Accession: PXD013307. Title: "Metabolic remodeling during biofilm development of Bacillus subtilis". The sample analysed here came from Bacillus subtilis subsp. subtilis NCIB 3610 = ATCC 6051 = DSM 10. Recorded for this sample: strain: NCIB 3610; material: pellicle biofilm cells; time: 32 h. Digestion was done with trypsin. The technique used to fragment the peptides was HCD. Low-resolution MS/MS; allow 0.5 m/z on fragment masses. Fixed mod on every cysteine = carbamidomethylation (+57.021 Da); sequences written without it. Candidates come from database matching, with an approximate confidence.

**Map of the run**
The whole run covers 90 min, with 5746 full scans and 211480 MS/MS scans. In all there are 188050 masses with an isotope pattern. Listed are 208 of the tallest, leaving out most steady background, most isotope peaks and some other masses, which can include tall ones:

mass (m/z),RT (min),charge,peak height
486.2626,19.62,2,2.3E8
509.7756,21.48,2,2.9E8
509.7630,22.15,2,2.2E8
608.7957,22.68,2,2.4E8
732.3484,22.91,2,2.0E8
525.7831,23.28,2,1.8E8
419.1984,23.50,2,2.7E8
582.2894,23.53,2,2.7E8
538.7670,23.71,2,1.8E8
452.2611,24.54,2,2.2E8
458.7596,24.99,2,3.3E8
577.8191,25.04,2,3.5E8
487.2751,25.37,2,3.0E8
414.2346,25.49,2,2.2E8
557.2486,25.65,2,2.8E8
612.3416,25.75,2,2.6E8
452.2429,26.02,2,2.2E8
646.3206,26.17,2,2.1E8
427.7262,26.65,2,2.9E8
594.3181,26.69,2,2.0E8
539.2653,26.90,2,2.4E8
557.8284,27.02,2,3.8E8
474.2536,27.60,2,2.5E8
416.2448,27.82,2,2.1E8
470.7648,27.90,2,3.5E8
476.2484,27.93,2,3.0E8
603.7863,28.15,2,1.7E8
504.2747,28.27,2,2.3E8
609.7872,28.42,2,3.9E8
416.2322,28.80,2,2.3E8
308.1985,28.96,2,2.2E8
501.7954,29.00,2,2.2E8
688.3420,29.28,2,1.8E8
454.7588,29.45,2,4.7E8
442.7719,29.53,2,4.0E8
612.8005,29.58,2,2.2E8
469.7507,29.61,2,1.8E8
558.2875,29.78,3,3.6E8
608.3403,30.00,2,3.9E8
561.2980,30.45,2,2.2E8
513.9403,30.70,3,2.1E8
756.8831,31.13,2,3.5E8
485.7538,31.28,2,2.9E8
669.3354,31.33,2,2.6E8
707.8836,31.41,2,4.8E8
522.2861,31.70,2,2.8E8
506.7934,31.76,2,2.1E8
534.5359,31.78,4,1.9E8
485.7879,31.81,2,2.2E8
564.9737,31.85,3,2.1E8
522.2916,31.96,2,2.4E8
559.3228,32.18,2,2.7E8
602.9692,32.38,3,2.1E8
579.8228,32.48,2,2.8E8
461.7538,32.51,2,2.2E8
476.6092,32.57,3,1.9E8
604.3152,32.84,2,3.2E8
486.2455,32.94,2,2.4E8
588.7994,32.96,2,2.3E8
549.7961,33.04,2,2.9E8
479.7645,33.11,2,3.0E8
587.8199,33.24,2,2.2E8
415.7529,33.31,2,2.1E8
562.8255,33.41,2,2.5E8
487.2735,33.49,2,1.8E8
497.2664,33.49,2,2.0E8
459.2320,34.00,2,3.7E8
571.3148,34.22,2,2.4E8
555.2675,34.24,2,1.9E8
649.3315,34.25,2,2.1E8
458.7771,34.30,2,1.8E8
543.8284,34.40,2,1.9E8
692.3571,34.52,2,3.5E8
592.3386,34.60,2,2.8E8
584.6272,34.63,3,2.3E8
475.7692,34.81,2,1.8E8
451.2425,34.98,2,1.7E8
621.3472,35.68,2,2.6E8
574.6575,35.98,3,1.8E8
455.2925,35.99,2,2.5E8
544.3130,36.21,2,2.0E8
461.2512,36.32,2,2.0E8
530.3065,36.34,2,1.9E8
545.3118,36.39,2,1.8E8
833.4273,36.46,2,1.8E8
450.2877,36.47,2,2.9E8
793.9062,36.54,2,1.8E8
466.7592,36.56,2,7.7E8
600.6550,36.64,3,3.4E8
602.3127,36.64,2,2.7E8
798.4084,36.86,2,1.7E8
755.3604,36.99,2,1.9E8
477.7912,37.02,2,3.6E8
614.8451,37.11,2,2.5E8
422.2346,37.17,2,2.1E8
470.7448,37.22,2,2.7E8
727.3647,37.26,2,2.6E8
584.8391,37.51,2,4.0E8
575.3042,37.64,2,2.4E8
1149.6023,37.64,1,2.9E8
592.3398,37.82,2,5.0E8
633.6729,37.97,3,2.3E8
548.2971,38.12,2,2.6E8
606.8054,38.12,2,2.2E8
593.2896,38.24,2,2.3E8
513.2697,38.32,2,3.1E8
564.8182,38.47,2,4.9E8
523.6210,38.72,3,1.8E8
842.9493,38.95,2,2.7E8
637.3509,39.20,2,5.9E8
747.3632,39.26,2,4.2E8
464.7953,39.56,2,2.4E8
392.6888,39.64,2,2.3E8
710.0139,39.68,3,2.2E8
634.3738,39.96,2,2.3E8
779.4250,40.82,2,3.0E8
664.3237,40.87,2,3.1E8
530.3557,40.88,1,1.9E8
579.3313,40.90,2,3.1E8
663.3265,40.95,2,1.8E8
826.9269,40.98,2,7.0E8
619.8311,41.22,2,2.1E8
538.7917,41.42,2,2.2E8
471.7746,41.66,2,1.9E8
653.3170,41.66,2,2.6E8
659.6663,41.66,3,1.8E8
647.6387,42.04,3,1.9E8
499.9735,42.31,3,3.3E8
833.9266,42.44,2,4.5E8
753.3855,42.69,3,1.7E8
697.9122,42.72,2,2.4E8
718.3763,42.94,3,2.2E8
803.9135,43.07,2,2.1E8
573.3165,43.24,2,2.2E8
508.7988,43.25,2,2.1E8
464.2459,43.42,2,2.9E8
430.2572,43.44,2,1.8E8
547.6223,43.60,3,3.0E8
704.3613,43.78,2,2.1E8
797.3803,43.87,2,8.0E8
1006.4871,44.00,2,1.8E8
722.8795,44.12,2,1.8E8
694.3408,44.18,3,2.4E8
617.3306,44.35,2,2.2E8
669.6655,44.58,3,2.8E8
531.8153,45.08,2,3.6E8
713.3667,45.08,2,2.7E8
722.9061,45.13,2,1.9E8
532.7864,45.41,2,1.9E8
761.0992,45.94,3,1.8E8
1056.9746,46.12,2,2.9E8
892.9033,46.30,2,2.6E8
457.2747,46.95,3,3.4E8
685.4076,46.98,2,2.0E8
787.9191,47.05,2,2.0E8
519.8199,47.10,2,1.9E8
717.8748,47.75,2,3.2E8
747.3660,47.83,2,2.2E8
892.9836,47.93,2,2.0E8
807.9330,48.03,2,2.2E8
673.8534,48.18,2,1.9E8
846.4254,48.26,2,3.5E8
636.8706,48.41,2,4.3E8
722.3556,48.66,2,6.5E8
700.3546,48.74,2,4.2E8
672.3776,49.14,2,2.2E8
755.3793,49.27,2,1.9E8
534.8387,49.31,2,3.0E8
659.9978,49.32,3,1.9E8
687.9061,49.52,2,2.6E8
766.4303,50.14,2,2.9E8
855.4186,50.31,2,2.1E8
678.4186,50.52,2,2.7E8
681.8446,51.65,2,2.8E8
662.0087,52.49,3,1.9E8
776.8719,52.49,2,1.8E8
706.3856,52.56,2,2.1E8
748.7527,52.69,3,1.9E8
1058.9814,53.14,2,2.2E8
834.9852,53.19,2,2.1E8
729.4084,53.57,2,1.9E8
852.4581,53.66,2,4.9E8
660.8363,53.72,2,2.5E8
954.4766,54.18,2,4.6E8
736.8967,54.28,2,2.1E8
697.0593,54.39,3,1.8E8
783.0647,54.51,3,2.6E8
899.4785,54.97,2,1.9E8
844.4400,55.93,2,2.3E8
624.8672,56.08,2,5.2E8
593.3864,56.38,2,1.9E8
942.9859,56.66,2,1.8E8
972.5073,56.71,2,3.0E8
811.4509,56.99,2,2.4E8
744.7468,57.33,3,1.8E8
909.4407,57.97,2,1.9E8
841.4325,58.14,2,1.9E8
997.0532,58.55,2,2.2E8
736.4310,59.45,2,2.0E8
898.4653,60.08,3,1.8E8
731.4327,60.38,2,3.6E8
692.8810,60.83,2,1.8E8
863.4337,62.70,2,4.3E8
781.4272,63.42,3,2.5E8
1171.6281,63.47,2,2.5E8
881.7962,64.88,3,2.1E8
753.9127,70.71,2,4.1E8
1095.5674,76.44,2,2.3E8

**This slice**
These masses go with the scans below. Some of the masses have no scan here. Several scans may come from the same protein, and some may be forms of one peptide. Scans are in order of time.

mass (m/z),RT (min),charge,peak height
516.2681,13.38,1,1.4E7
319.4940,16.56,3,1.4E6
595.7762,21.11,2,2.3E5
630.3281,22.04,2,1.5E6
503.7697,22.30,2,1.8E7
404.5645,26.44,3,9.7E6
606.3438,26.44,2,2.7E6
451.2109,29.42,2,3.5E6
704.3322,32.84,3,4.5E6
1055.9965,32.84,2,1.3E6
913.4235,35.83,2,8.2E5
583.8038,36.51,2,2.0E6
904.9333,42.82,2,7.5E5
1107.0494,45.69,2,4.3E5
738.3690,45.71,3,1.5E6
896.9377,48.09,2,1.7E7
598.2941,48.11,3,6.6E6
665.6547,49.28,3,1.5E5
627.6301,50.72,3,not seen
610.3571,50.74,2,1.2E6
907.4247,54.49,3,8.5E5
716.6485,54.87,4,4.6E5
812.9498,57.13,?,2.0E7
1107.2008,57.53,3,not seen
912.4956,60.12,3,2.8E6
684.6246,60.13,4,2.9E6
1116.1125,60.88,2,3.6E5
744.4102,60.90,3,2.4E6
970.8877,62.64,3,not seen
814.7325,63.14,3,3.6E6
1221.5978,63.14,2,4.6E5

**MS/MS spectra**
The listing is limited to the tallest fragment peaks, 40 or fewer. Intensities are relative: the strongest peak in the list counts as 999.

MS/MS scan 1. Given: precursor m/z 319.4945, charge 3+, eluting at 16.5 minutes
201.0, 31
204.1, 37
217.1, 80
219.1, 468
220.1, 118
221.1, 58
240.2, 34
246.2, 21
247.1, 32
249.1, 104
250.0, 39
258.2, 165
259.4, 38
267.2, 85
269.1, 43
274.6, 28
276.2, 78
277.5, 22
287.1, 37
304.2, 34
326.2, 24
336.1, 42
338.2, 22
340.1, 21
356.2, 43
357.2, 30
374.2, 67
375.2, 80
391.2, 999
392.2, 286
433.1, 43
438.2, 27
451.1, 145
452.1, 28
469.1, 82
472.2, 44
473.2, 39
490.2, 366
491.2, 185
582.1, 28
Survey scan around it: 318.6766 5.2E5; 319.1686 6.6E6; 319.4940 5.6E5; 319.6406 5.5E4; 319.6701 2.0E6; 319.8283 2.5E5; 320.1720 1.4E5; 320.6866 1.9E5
Ions assigned: no ion series assigned
Proposed peptide: unknown

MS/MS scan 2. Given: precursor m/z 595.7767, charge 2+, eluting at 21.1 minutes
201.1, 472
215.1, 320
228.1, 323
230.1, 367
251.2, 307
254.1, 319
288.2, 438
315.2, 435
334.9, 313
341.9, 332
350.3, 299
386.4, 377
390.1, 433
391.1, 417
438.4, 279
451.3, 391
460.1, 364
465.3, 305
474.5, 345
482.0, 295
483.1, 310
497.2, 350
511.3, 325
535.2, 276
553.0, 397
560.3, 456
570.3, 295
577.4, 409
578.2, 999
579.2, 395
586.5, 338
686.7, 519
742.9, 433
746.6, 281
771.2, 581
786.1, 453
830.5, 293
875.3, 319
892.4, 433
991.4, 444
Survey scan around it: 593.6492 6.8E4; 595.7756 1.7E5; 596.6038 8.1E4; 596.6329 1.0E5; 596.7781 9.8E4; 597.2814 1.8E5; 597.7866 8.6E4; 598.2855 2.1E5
Ions assigned: no ion series assigned
Proposed peptide: not identified

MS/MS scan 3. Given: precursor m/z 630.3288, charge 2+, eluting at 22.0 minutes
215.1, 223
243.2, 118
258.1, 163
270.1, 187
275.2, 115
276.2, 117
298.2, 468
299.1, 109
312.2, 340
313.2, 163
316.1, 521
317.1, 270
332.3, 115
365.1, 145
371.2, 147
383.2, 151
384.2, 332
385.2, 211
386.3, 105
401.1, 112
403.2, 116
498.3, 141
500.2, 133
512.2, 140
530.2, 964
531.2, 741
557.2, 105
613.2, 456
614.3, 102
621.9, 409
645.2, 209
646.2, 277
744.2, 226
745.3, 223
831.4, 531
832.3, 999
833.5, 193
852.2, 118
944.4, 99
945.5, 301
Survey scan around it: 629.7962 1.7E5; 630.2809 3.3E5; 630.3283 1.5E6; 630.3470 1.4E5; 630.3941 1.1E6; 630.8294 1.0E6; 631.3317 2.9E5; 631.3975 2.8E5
Ions assigned: y2 (275.2); y3 (332.3); y5 (530.2); y6 (645.2); y7 (744.2); y8 (831.4); y9 (944.4); b3 (316.1); y2-NH3 (258.1); y5-H2O (512.2); a4 (401.1)
Proposed peptide: EGEISVDPTGKK 99%

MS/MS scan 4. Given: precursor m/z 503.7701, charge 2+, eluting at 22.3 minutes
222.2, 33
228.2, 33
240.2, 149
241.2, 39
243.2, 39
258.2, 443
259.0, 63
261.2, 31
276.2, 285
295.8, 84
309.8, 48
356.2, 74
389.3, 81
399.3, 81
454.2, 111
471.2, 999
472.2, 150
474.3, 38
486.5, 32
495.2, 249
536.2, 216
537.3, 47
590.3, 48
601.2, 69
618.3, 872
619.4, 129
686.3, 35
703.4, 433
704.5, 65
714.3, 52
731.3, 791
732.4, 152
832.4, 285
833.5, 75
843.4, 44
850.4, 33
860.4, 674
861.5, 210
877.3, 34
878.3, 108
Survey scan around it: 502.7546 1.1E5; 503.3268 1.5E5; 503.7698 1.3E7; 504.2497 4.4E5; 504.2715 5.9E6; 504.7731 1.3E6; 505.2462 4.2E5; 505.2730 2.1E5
Ions assigned: y2 (276.2); y3 (389.3); y4 (536.2); y7 (850.4); b2 (228.2); b3 (356.2); b4 (471.2); b5 (618.3); b6 (731.3); b7 (860.4); b4-NH3 (454.2); b5-NH3 (601.2); b6-NH3 (714.3); b7-NH3 (843.4); a5 (590.3); a6 (703.4); y7-H2O or a7 (832.4); b4 isotope (472.2); y4 isotope (537.3); b5 isotope (619.4); b6 isotope (732.4); b7 isotope (861.5)
Proposed peptide: RAQDFLEK 99%

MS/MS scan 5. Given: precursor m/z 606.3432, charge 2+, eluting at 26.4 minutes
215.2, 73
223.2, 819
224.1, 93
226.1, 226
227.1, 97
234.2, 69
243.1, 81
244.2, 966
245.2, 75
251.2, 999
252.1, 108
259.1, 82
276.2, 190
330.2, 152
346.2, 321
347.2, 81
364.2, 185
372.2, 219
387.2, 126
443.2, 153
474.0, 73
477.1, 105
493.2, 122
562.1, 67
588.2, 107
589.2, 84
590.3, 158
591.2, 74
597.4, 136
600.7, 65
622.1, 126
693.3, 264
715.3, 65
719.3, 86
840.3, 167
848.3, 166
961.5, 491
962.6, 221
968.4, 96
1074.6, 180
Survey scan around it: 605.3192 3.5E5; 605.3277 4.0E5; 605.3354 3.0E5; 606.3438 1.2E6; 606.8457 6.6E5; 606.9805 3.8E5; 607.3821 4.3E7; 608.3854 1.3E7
Ions assigned: y2 (244.2); y3 (372.2); y5 (590.3); y6 (719.3); y7 (848.3); y8 (961.5); y9 (1074.6); b2 (251.2); b3 (364.2); b4 (493.2); b6 (693.3); b7 (840.3); b8 (968.4); y2-H2O (226.1); b2-NH3 (234.2); b3-H2O (346.2); a2 (223.2); p-H2O++ (597.4); y5 isotope (591.2); y8 isotope (962.6)
Proposed peptide: HLIEEAFKPK 99%

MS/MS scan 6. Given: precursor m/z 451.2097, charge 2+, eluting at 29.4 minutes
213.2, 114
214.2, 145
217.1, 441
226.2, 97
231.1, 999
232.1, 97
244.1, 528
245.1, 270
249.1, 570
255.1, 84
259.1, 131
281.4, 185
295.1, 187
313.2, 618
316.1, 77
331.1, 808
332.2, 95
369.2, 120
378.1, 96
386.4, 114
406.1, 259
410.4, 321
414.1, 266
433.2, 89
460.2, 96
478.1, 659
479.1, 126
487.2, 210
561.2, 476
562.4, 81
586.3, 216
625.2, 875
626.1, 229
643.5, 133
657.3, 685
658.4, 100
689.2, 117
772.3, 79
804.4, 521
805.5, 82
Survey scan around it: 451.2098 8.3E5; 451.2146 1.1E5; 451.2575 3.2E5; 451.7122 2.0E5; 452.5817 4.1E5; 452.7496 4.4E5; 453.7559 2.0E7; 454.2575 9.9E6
Ions assigned: y2 (244.1); y3 (331.1); y4 (478.1); y5 (625.2); y5++ (313.2); y6 (772.3); y2-H2O (226.2); y4-H2O (460.2); b2-H2O (259.1); b3-H2O (406.1); a2 (249.1); y4 isotope (479.1); y5 isotope (626.1)
Proposed peptide: EFFM[+15.9949]SPK 99%

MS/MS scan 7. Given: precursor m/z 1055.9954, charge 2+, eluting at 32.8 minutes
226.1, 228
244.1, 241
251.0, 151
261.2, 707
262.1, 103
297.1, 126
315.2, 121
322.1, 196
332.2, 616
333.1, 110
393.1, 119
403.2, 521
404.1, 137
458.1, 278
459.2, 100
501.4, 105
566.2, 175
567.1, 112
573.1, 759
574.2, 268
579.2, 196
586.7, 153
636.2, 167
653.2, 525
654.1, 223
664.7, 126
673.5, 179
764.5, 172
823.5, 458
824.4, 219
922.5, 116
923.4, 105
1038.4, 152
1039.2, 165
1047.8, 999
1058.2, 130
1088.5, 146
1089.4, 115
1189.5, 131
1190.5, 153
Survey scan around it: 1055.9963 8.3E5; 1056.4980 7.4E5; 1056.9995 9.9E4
Ions assigned: y2 (261.2); y3 (332.2); y4 (403.2); y5 (566.2); y6 (653.2); y8 (823.5); y9 (922.5); b4 (458.1); b5 (573.1); b9 (1088.5); b10 (1189.5); b12++ (673.5); y2-NH3 (244.1); a3 or y3-NH3 (315.2); p-NH3++ (1047.8); y4 isotope (404.1); b4 isotope (459.2); b5 isotope (574.2); y6 isotope (654.1); y8 isotope (824.4); b9 isotope (1089.4)
Proposed peptide: ERGDDWSNQTVGISYAANK 99%

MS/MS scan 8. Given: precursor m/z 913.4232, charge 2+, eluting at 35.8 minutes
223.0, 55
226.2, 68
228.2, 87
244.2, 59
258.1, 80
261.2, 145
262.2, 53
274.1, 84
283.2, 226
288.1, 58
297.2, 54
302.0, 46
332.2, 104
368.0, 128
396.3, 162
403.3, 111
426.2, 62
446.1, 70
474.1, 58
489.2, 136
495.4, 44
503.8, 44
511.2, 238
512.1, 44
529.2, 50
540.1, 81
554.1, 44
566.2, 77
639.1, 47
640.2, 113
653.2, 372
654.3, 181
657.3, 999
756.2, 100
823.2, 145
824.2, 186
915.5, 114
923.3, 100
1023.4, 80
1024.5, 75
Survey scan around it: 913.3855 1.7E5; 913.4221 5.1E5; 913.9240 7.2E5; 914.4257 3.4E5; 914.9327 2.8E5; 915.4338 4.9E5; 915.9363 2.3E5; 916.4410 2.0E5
Relative to scan 7, this peptide measures about 285.14 Da lighter. Shared peaks include that scan's y2, y3, y4, y5, y6 and y8. Moved by the same mass: that scan's b5 to 288.1 (b3 here).
Ions assigned: y2 (261.2); y3 (332.2); y4 (403.3); y5 (566.2); y6 (653.2); y8 (823.2); y10 (1023.4); b3 (288.1); b4 (474.1); y2-NH3 (244.2); b6-H2O (657.3); a4 (446.1); y6 isotope (654.3)
Proposed peptide: GDDWSNQTVGISYAANK 99%

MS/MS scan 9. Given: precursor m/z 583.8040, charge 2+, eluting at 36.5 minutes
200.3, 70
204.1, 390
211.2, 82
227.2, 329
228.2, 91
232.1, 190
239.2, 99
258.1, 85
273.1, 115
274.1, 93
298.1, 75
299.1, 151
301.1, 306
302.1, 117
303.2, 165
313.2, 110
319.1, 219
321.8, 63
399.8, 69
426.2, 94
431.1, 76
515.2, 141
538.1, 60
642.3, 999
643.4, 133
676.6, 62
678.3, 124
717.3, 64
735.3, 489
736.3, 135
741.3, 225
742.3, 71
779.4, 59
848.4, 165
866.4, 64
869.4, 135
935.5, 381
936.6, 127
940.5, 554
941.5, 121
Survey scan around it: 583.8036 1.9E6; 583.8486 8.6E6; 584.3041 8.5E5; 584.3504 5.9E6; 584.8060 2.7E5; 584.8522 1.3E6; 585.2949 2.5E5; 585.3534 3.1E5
Ions assigned: y5 (515.2); y5++ (258.1); y6 (678.3); y7 (735.3); y8 (848.4); y9 (935.5); b2 (232.1); b3 (319.1); y7-H2O (717.3); b3-H2O (301.1); a2 (204.1); y7 isotope (736.3); y9 isotope (936.6)
Proposed peptide: CASLGYGLAVR 99%

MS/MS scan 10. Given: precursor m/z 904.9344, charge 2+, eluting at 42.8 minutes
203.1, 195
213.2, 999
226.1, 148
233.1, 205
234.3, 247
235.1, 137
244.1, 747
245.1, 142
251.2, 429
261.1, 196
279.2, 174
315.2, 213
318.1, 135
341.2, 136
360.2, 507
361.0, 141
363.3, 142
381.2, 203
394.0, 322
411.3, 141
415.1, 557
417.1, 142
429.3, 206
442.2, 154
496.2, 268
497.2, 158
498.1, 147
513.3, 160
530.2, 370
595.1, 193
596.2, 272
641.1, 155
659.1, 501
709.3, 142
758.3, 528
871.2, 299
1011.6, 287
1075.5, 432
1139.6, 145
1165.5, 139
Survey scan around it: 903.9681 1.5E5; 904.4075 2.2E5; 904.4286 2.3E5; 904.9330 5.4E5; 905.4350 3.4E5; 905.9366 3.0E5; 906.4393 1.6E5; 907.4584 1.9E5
Ions assigned: y2 (244.1); y4 (415.1); y5 (530.2); y6 (659.1); y7 (758.3); y10 (1075.5); b2 (213.2); b3 (360.2); y2-H2O (226.1); y3-NH3 (341.2); b3 isotope (361.0)
Proposed peptide: VLFMDQGM[+15.9949]IVEDGNPK 98%

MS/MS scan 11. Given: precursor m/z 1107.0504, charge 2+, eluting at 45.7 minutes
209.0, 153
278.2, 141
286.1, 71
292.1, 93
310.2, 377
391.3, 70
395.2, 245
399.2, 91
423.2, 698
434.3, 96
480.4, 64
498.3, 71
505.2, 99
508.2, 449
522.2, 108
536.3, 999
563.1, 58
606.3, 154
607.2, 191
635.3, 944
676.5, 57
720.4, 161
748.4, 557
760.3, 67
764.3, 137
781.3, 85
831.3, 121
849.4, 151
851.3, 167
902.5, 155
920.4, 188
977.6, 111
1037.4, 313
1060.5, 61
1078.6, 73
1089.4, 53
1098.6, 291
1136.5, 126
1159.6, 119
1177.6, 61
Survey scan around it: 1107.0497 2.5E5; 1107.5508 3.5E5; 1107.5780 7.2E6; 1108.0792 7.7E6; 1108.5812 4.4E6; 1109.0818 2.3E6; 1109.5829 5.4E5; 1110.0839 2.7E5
Ions assigned: y4 (434.3); y5 (563.1); y6 (676.5); b2 (209.0); b4 (395.2); b5 (508.2); b7 (781.3); a5 (480.4); b7-NH3 or y14-H2O++ (764.3)
Proposed peptide: HAADLCINGNTIQEIETSVK 90%

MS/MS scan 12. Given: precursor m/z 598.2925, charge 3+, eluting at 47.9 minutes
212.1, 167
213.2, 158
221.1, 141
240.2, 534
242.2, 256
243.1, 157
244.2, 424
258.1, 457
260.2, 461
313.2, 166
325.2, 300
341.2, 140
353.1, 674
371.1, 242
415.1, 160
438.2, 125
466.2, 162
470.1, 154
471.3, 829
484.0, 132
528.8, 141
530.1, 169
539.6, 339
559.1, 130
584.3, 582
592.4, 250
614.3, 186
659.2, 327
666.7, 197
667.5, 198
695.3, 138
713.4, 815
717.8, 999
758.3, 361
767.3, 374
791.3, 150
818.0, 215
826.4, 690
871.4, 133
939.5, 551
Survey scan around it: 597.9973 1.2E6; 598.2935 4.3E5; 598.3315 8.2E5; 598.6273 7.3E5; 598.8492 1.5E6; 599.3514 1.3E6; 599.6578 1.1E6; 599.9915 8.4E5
Relative to scan 10, this peptide measures about 16.00 Da lighter. Shared peaks include scan 10's y2, y4, y5, y6 and y7.
Ions assigned: y2 (244.2); y4 (415.1); y5 (530.1); y6 (659.2); y7 (758.3); y8 (871.4); y13++ (717.8); b7 (791.3); y3-NH3 (341.2); p-H2O+++ (592.4)
Proposed peptide: VLFMDQGMIVEDGNPK 99%

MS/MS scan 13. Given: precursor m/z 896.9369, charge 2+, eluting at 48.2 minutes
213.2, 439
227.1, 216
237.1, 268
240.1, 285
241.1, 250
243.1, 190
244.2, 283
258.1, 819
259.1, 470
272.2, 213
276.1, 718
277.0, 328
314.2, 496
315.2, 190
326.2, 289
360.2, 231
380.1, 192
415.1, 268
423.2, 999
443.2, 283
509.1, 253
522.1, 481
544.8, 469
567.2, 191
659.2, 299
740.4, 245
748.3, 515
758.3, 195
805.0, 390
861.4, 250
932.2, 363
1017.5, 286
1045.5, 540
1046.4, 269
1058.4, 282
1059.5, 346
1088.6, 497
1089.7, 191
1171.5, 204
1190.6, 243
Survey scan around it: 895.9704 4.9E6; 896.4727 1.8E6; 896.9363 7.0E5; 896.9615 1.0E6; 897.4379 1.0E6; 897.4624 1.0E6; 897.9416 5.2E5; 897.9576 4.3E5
Same neutral mass as scan 12, at another charge and at about the same time. Recurring here: scan 12's y2, y4, y6 and y7.
Ions assigned: y2 (244.2); y4 (415.1); y6 (659.2); y7 (758.3); y10 (1059.5); b2 (213.2); b3 (360.2); y2-NH3 (227.1); y7-H2O (740.4); b9-H2O (1017.5)
Proposed peptide: VLFMDQGMIVEDGNPK 90%

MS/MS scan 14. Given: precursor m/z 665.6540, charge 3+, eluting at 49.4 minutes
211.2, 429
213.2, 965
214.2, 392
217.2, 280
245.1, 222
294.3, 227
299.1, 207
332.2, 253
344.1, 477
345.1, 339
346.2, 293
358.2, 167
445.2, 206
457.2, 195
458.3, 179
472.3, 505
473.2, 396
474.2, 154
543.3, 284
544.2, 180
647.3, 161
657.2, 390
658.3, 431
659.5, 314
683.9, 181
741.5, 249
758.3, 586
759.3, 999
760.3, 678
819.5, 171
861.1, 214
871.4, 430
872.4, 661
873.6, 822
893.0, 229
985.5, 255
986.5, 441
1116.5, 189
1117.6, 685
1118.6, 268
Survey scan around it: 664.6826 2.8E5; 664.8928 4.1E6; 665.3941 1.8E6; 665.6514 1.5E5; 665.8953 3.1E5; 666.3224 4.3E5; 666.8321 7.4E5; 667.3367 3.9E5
Ions assigned: no ion series assigned
Proposed peptide: unidentified

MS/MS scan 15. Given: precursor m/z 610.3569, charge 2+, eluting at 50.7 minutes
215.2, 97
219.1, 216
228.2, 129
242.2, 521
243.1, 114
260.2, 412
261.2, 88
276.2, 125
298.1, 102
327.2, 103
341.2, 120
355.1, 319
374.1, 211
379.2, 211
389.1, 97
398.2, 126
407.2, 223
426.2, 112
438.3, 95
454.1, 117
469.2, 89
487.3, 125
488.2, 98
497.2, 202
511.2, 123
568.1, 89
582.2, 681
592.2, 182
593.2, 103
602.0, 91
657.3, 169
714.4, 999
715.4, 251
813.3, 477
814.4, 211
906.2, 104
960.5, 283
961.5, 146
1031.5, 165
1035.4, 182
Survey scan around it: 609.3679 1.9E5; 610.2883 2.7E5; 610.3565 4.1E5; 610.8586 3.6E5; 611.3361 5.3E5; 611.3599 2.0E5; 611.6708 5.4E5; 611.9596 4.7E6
Ions assigned: y2 (260.2); y3 (374.1); y4 (487.3); y6 (657.3); y7 (714.4); y8 (813.3); y10 (1031.5); b4 (407.2); y4-H2O (469.2); y5-H2O (582.2); b4-H2O (389.1); a4 (379.2); a7 (592.2); y2-H2O or b3-H2O (242.2); y9 or b10 (960.5); y7 isotope (715.4); y8 isotope (814.4)
Proposed peptide: TSAFVGGLLNIK 99%

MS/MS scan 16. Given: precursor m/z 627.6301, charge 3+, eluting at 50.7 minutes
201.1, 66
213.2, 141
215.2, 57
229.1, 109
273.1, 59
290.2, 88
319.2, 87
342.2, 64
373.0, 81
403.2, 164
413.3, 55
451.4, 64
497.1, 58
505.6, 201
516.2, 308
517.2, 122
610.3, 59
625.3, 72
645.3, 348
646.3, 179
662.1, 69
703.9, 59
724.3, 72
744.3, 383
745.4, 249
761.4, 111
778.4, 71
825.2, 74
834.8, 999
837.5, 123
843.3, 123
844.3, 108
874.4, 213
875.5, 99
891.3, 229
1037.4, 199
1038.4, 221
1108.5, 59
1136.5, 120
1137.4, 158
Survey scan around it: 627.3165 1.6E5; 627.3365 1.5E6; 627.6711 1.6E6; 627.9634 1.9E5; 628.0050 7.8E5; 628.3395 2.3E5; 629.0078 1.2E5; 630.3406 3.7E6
Ions assigned: no ion series assigned
Proposed peptide: not identified

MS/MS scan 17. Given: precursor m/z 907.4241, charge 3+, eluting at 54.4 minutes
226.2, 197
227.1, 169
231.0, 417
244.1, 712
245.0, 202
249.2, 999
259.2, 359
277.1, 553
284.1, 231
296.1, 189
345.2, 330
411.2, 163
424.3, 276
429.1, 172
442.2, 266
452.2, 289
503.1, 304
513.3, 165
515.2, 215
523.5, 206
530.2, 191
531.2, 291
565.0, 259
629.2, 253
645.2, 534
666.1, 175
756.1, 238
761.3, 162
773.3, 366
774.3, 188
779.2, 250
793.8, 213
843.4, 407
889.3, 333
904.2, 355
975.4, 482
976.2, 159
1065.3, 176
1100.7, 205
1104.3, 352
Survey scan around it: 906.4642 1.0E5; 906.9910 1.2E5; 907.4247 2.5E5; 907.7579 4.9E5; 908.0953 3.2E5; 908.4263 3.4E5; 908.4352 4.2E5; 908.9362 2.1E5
Ions assigned: y2 (244.1); y3 (345.2); y5 (531.2); y6 (645.2); y7 (773.3); y8 (904.2); y9 (975.4); y10 (1104.3); y19++ (1065.3); y20++ (1100.7); b2 (277.1); y2-H2O (226.2); b4-H2O (503.1); a2 (249.2); y7 isotope (774.3)
Proposed peptide: EFEDAVTIHADQIFEAMQNGETPK 90%

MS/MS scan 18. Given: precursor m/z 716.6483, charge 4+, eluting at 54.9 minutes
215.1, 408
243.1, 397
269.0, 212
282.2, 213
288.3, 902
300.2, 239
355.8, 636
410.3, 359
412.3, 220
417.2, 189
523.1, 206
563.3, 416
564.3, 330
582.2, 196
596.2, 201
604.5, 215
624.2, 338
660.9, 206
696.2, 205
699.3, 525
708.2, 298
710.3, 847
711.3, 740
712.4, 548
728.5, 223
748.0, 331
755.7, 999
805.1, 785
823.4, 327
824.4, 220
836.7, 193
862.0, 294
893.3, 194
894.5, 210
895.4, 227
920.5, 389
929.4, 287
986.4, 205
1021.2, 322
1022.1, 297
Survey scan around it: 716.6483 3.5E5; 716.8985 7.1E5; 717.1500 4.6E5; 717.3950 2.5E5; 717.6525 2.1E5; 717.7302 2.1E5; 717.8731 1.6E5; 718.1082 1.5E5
Ions assigned: y4 (563.3); y4++ (282.2); y5 (710.3); y5++ (355.8); y6 (823.4); y6++ (412.3); y7 (894.5); y13++ (696.2); b2 (243.1); b5 (624.2); b19++ (929.4); b21++ (1021.2); b14-H2O++ (728.5); a2 (215.1); y16++ or y24+++ (836.7); y17++ or a8 (893.3); y6 isotope (824.4)
Proposed peptide: EIIMHPISSAIGSHAGPGTLAIFFLRK 90%

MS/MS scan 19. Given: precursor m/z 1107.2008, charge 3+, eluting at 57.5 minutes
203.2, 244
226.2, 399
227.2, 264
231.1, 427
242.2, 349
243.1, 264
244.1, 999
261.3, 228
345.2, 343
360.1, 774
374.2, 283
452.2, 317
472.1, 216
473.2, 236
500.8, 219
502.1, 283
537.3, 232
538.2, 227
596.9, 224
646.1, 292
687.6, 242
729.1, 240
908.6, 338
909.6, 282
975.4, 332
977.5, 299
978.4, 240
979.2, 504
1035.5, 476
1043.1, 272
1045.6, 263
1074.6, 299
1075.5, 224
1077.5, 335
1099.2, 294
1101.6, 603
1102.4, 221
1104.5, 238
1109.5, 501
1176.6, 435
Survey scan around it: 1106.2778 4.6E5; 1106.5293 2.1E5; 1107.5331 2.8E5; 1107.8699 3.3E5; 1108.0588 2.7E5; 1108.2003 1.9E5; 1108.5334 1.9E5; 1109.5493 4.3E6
Against scan 17, this peptide measures about 599.33 Da heavier. Recurring here: scan 17's y2, y3, y9 and y10.
Ions assigned: y2 (244.1); y3 (345.2); y9 (975.4); y10 (1104.5); y16++ (908.6); y29+++ (1074.6); b5 (472.1); b12++ (646.1); b19++ (1035.5); y2-H2O (226.2); a9 (977.5)
Proposed peptide: VSLGDKEFEDAVTIHADQIFEAMQNGETPK 90%

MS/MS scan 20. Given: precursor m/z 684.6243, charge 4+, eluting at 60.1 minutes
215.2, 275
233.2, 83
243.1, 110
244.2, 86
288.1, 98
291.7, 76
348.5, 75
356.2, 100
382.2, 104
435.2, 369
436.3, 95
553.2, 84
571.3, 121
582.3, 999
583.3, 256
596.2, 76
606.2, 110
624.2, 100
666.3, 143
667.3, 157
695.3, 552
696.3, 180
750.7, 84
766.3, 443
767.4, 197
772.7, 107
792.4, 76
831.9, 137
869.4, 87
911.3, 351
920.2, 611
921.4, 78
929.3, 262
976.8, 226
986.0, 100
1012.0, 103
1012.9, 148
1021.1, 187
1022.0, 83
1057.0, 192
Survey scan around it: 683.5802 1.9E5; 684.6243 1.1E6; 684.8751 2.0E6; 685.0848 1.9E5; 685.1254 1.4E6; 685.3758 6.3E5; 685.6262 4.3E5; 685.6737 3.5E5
Relative to scan 18, the neutral mass is about 128.10 Da lighter. Shared peaks include that scan's b2, b5, b19++ and b21++. Moved by the same mass, divided by the ion's charge: scan 18's y4 to 435.2 (y3 here), y5 to 582.3 (y4 here), y5++ to 291.7 (y4++ here), y6 to 695.3 (y5 here), y6++ to 348.5 (y5++ here).
Ions assigned: y2 (288.1); y3 (435.2); y4 (582.3); y4++ (291.7); y5 (695.3); y5++ (348.5); y6 (766.3); y16+++ (553.2); y21++ (1057.0); y22+++ (750.7); y24+++ (831.9); b2 (243.1); b3 (356.2); b5 (624.2); b8 (921.4); b19++ (929.3); b21++ (1021.1); b5-H2O (606.2); b16-H2O++ (792.4); b21-H2O++ (1012.0); y15++ or b15++ (772.7); b18-H2O++ or y25+++ (869.4); y3 isotope (436.3); y4 isotope (583.3); y5 isotope (696.3); y6 isotope (767.4)
Proposed peptide: EIIMHPISSAIGSHAGPGTLAIFFLR 99%

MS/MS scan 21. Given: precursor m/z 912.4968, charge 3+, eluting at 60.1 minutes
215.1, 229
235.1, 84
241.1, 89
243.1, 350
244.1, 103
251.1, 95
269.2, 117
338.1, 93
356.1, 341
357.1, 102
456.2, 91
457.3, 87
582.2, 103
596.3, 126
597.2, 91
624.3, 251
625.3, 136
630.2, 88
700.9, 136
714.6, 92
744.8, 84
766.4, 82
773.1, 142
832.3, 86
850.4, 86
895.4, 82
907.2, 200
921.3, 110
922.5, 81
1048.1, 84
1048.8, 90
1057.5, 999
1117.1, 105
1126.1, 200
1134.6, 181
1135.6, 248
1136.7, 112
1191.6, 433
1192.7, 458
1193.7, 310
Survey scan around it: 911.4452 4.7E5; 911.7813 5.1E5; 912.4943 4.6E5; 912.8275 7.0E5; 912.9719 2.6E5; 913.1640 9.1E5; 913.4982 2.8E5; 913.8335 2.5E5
The same neutral mass as scan 20, in a different charge state and at about the same time. Recurring here: that scan's b2, b3, b5, b8, y4 and y6.
Ions assigned: y4 (582.2); y6 (766.4); y10 (1134.6); y11 (1191.6); y13++ (700.9); b2 (243.1); b3 (356.1); b5 (624.3); b8 (921.3); b11 (1192.7); b15++ (773.1); b17++ (850.4); b3-H2O (338.1); a2 (215.1); y11++ or a5 (596.3); b3 isotope (357.1); b8 isotope (922.5); b11 isotope (1193.7)
Proposed peptide: EIIMHPISSAIGSHAGPGTLAIFFLR 90%

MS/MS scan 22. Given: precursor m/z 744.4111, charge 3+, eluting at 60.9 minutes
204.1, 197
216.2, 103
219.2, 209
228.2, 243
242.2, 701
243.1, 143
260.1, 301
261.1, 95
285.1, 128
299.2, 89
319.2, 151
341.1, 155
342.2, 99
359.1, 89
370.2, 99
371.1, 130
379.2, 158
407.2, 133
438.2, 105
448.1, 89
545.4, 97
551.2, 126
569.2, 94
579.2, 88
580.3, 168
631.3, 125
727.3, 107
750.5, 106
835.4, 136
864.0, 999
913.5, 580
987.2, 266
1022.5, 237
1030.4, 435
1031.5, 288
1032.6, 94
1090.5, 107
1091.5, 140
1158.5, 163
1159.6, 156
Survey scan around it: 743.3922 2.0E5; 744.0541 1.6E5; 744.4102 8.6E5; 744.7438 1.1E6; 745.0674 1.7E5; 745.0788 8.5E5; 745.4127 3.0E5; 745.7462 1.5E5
Ions assigned: y2 (204.1); y3 (319.2); y4 (448.1); y5 (579.2); y9 (1030.4); y10 (1158.5); y10++ (580.3); y15++ (835.4); y17++ (913.5); y19++ (1022.5); b3 (260.1); b4 (407.2); b3-H2O (242.2); b6-H2O (545.4); a4 (379.2); y9 isotope (1031.5)
Proposed peptide: TSAFVGGLLNIKPLLQMEDGK 99%

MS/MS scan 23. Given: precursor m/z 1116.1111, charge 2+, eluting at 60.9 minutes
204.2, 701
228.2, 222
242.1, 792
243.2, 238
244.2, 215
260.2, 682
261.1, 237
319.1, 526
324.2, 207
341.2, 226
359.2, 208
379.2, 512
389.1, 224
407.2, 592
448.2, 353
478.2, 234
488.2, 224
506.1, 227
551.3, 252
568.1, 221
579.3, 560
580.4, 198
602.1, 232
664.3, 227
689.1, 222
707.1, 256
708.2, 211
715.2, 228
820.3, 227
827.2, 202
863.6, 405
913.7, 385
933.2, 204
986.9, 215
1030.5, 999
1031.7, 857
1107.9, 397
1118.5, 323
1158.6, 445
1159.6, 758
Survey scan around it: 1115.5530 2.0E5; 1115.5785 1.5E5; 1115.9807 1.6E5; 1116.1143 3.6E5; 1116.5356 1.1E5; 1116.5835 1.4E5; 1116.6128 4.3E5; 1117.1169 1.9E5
The same neutral mass as scan 22, in a different charge state and at about the same time. Shared peaks include that scan's b3, b4, y2, y3, y4, y5, y9 and y10.
Ions assigned: y2 (204.2); y3 (319.1); y4 (448.2); y5 (579.3); y6 (707.1); y7 (820.3); y9 (1030.5); y10 (1158.6); y16++ (863.6); b3 (260.2); b4 (407.2); b5 (506.1); b16++ (827.2); b3-H2O (242.1); b4-H2O (389.1); b5-H2O (488.2); b7-H2O (602.1); b8-H2O (715.2); a4 (379.2); a5 (478.2); p-NH3++ (1107.9); y5 isotope (580.4)
Proposed peptide: TSAFVGGLLNIKPLLQMEDGK 99%

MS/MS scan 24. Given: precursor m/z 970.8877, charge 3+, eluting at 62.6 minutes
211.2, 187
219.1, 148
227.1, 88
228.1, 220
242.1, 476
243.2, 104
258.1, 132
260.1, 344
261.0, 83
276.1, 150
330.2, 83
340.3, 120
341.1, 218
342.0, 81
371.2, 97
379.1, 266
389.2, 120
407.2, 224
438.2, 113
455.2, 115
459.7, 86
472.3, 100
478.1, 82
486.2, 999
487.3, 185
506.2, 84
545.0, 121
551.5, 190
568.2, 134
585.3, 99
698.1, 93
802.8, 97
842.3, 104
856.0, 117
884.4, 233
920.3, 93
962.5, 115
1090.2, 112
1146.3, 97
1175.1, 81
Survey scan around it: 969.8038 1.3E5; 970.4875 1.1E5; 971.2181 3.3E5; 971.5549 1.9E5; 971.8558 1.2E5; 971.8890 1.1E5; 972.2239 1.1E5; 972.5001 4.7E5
Compared with scan 22, the neutral mass is about 679.43 Da heavier. Recurring here: scan 22's b3 and b4. Shifted by that mass, divided by the ion's charge: scan 22's y15++ to 1175.1 (y21++ here).
Ions assigned: y2 (276.1); y3 (389.2); y4 (486.2); y5 (585.3); y20++ (1146.3); y21++ (1175.1); y22+++ (802.8); b3 (260.1); b4 (407.2); b5 (506.2); y2-H2O (258.1); y3-H2O (371.2); b3-H2O (242.1); a4 (379.1); y4 isotope (487.3)
Proposed peptide: TSAFVGGLLNIKPLLQMEDGKLVPLEK 90%

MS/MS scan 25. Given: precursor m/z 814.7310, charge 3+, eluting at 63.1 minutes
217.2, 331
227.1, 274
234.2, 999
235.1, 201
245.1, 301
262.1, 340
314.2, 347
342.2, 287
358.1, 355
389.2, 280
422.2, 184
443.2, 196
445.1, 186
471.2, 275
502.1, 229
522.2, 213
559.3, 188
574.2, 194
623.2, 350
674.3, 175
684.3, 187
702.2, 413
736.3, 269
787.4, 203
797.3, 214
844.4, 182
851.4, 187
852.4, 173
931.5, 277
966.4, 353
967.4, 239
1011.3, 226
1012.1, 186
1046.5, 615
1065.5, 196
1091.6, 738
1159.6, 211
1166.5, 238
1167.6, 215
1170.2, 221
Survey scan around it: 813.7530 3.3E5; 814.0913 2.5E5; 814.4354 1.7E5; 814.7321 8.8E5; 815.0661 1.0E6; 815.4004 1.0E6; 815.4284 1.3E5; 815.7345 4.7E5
Ions assigned: y4 (522.2); y5 (623.2); y6 (736.3); y7 (851.4); y8 (966.4); y9 (1065.5); y10 (1166.5); y17++ (1011.3); y17+++ (674.3); b2 (262.1); b3 (422.2); y3-NH3 (342.2); b13-H2O++ (787.4); a2 (234.2); y10 isotope (1167.6)
Proposed peptide: NFCSQLEHIFTVDDLTYLAR 99%

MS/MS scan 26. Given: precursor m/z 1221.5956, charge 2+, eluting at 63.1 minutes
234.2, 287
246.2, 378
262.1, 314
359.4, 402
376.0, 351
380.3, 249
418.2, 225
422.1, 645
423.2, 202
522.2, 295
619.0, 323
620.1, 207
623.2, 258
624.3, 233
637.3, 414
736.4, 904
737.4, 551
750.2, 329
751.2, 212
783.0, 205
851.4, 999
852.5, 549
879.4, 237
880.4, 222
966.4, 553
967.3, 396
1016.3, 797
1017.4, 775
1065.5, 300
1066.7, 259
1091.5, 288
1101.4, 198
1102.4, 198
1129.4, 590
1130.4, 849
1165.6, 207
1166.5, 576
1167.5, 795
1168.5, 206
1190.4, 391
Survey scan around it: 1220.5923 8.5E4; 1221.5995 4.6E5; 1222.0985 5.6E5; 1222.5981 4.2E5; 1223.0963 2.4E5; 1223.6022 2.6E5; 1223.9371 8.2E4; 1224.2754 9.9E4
Same neutral mass as scan 25, at another charge and at about the same time. Shared peaks include scan 25's b3, y4, y5, y6, y7, y8, y9 and y10.
Ions assigned: y2 (246.2); y3 (359.4); y4 (522.2); y5 (623.2); y6 (736.4); y7 (851.4); y8 (966.4); y9 (1065.5); y10 (1166.5); b2 (262.1); b3 (422.1); b5 (637.3); b6 (750.2); b7 (879.4); b8 (1016.3); b9 (1129.4); b5-H2O (619.0); a2 (234.2); a9 (1101.4); b3 isotope (423.2); y6 isotope (737.4); y7 isotope (852.5); y8 isotope (967.3)
Proposed peptide: NFCSQLEHIFTVDDLTYLAR 99%

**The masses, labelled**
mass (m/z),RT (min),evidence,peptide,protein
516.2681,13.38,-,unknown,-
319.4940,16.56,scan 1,unknown,-
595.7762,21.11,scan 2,unknown,-
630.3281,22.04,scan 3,EGEISVDPTGKK,ylxR
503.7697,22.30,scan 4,RAQDFLEK,artM
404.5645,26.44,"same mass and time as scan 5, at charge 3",HLIEEAFKPK,yitS
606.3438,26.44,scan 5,HLIEEAFKPK,yitS
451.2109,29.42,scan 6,EFFM[+15.9949]SPK,artM
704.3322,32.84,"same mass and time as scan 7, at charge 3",ERGDDWSNQTVGISYAANK,yitS
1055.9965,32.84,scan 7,ERGDDWSNQTVGISYAANK,yitS
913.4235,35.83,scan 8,GDDWSNQTVGISYAANK,yitS
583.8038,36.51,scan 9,CASLGYGLAVR,yitS
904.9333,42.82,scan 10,VLFMDQGM[+15.9949]IVEDGNPK,artM
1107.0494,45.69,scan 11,HAADLCINGNTIQEIETSVK,yitS
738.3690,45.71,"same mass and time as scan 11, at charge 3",HAADLCINGNTIQEIETSVK,yitS
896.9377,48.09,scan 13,VLFMDQGMIVEDGNPK,artM
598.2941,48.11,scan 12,VLFMDQGMIVEDGNPK,artM
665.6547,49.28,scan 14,unknown,-
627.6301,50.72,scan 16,unknown,-
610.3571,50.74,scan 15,TSAFVGGLLNIK,yitS
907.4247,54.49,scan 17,EFEDAVTIHADQIFEAMQNGETPK,yitS
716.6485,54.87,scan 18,EIIMHPISSAIGSHAGPGTLAIFFLRK,yitS
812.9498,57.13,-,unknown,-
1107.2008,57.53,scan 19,VSLGDKEFEDAVTIHADQIFEAMQNGETPK,yitS
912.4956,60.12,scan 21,EIIMHPISSAIGSHAGPGTLAIFFLR,yitS
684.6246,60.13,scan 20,EIIMHPISSAIGSHAGPGTLAIFFLR,yitS
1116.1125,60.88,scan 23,TSAFVGGLLNIKPLLQMEDGK,yitS
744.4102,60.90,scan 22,TSAFVGGLLNIKPLLQMEDGK,yitS
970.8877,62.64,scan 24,TSAFVGGLLNIKPLLQMEDGKLVPLEK,yitS
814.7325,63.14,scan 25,NFCSQLEHIFTVDDLTYLAR,yitS
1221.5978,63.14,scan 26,NFCSQLEHIFTVDDLTYLAR,yitS

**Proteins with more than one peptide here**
- Scans 4, 6, 10, 12 and 13: 3 peptides of Arginine transport ATP-binding protein ArtM (artM, P54537). These scans cover residues 206-228 and 231-238 of its 240 residues.
- Scans 5, 7, 8, 9, 11, 15, 17, 18, 19, 20, 21, 22, 23, 24, 25 and 26: 13 peptides of DegV domain-containing protein YitS (yitS, P70945). These scans cover residues 30-59, 121-171, 178-204, 221-239 and 247-283 of its 283 residues.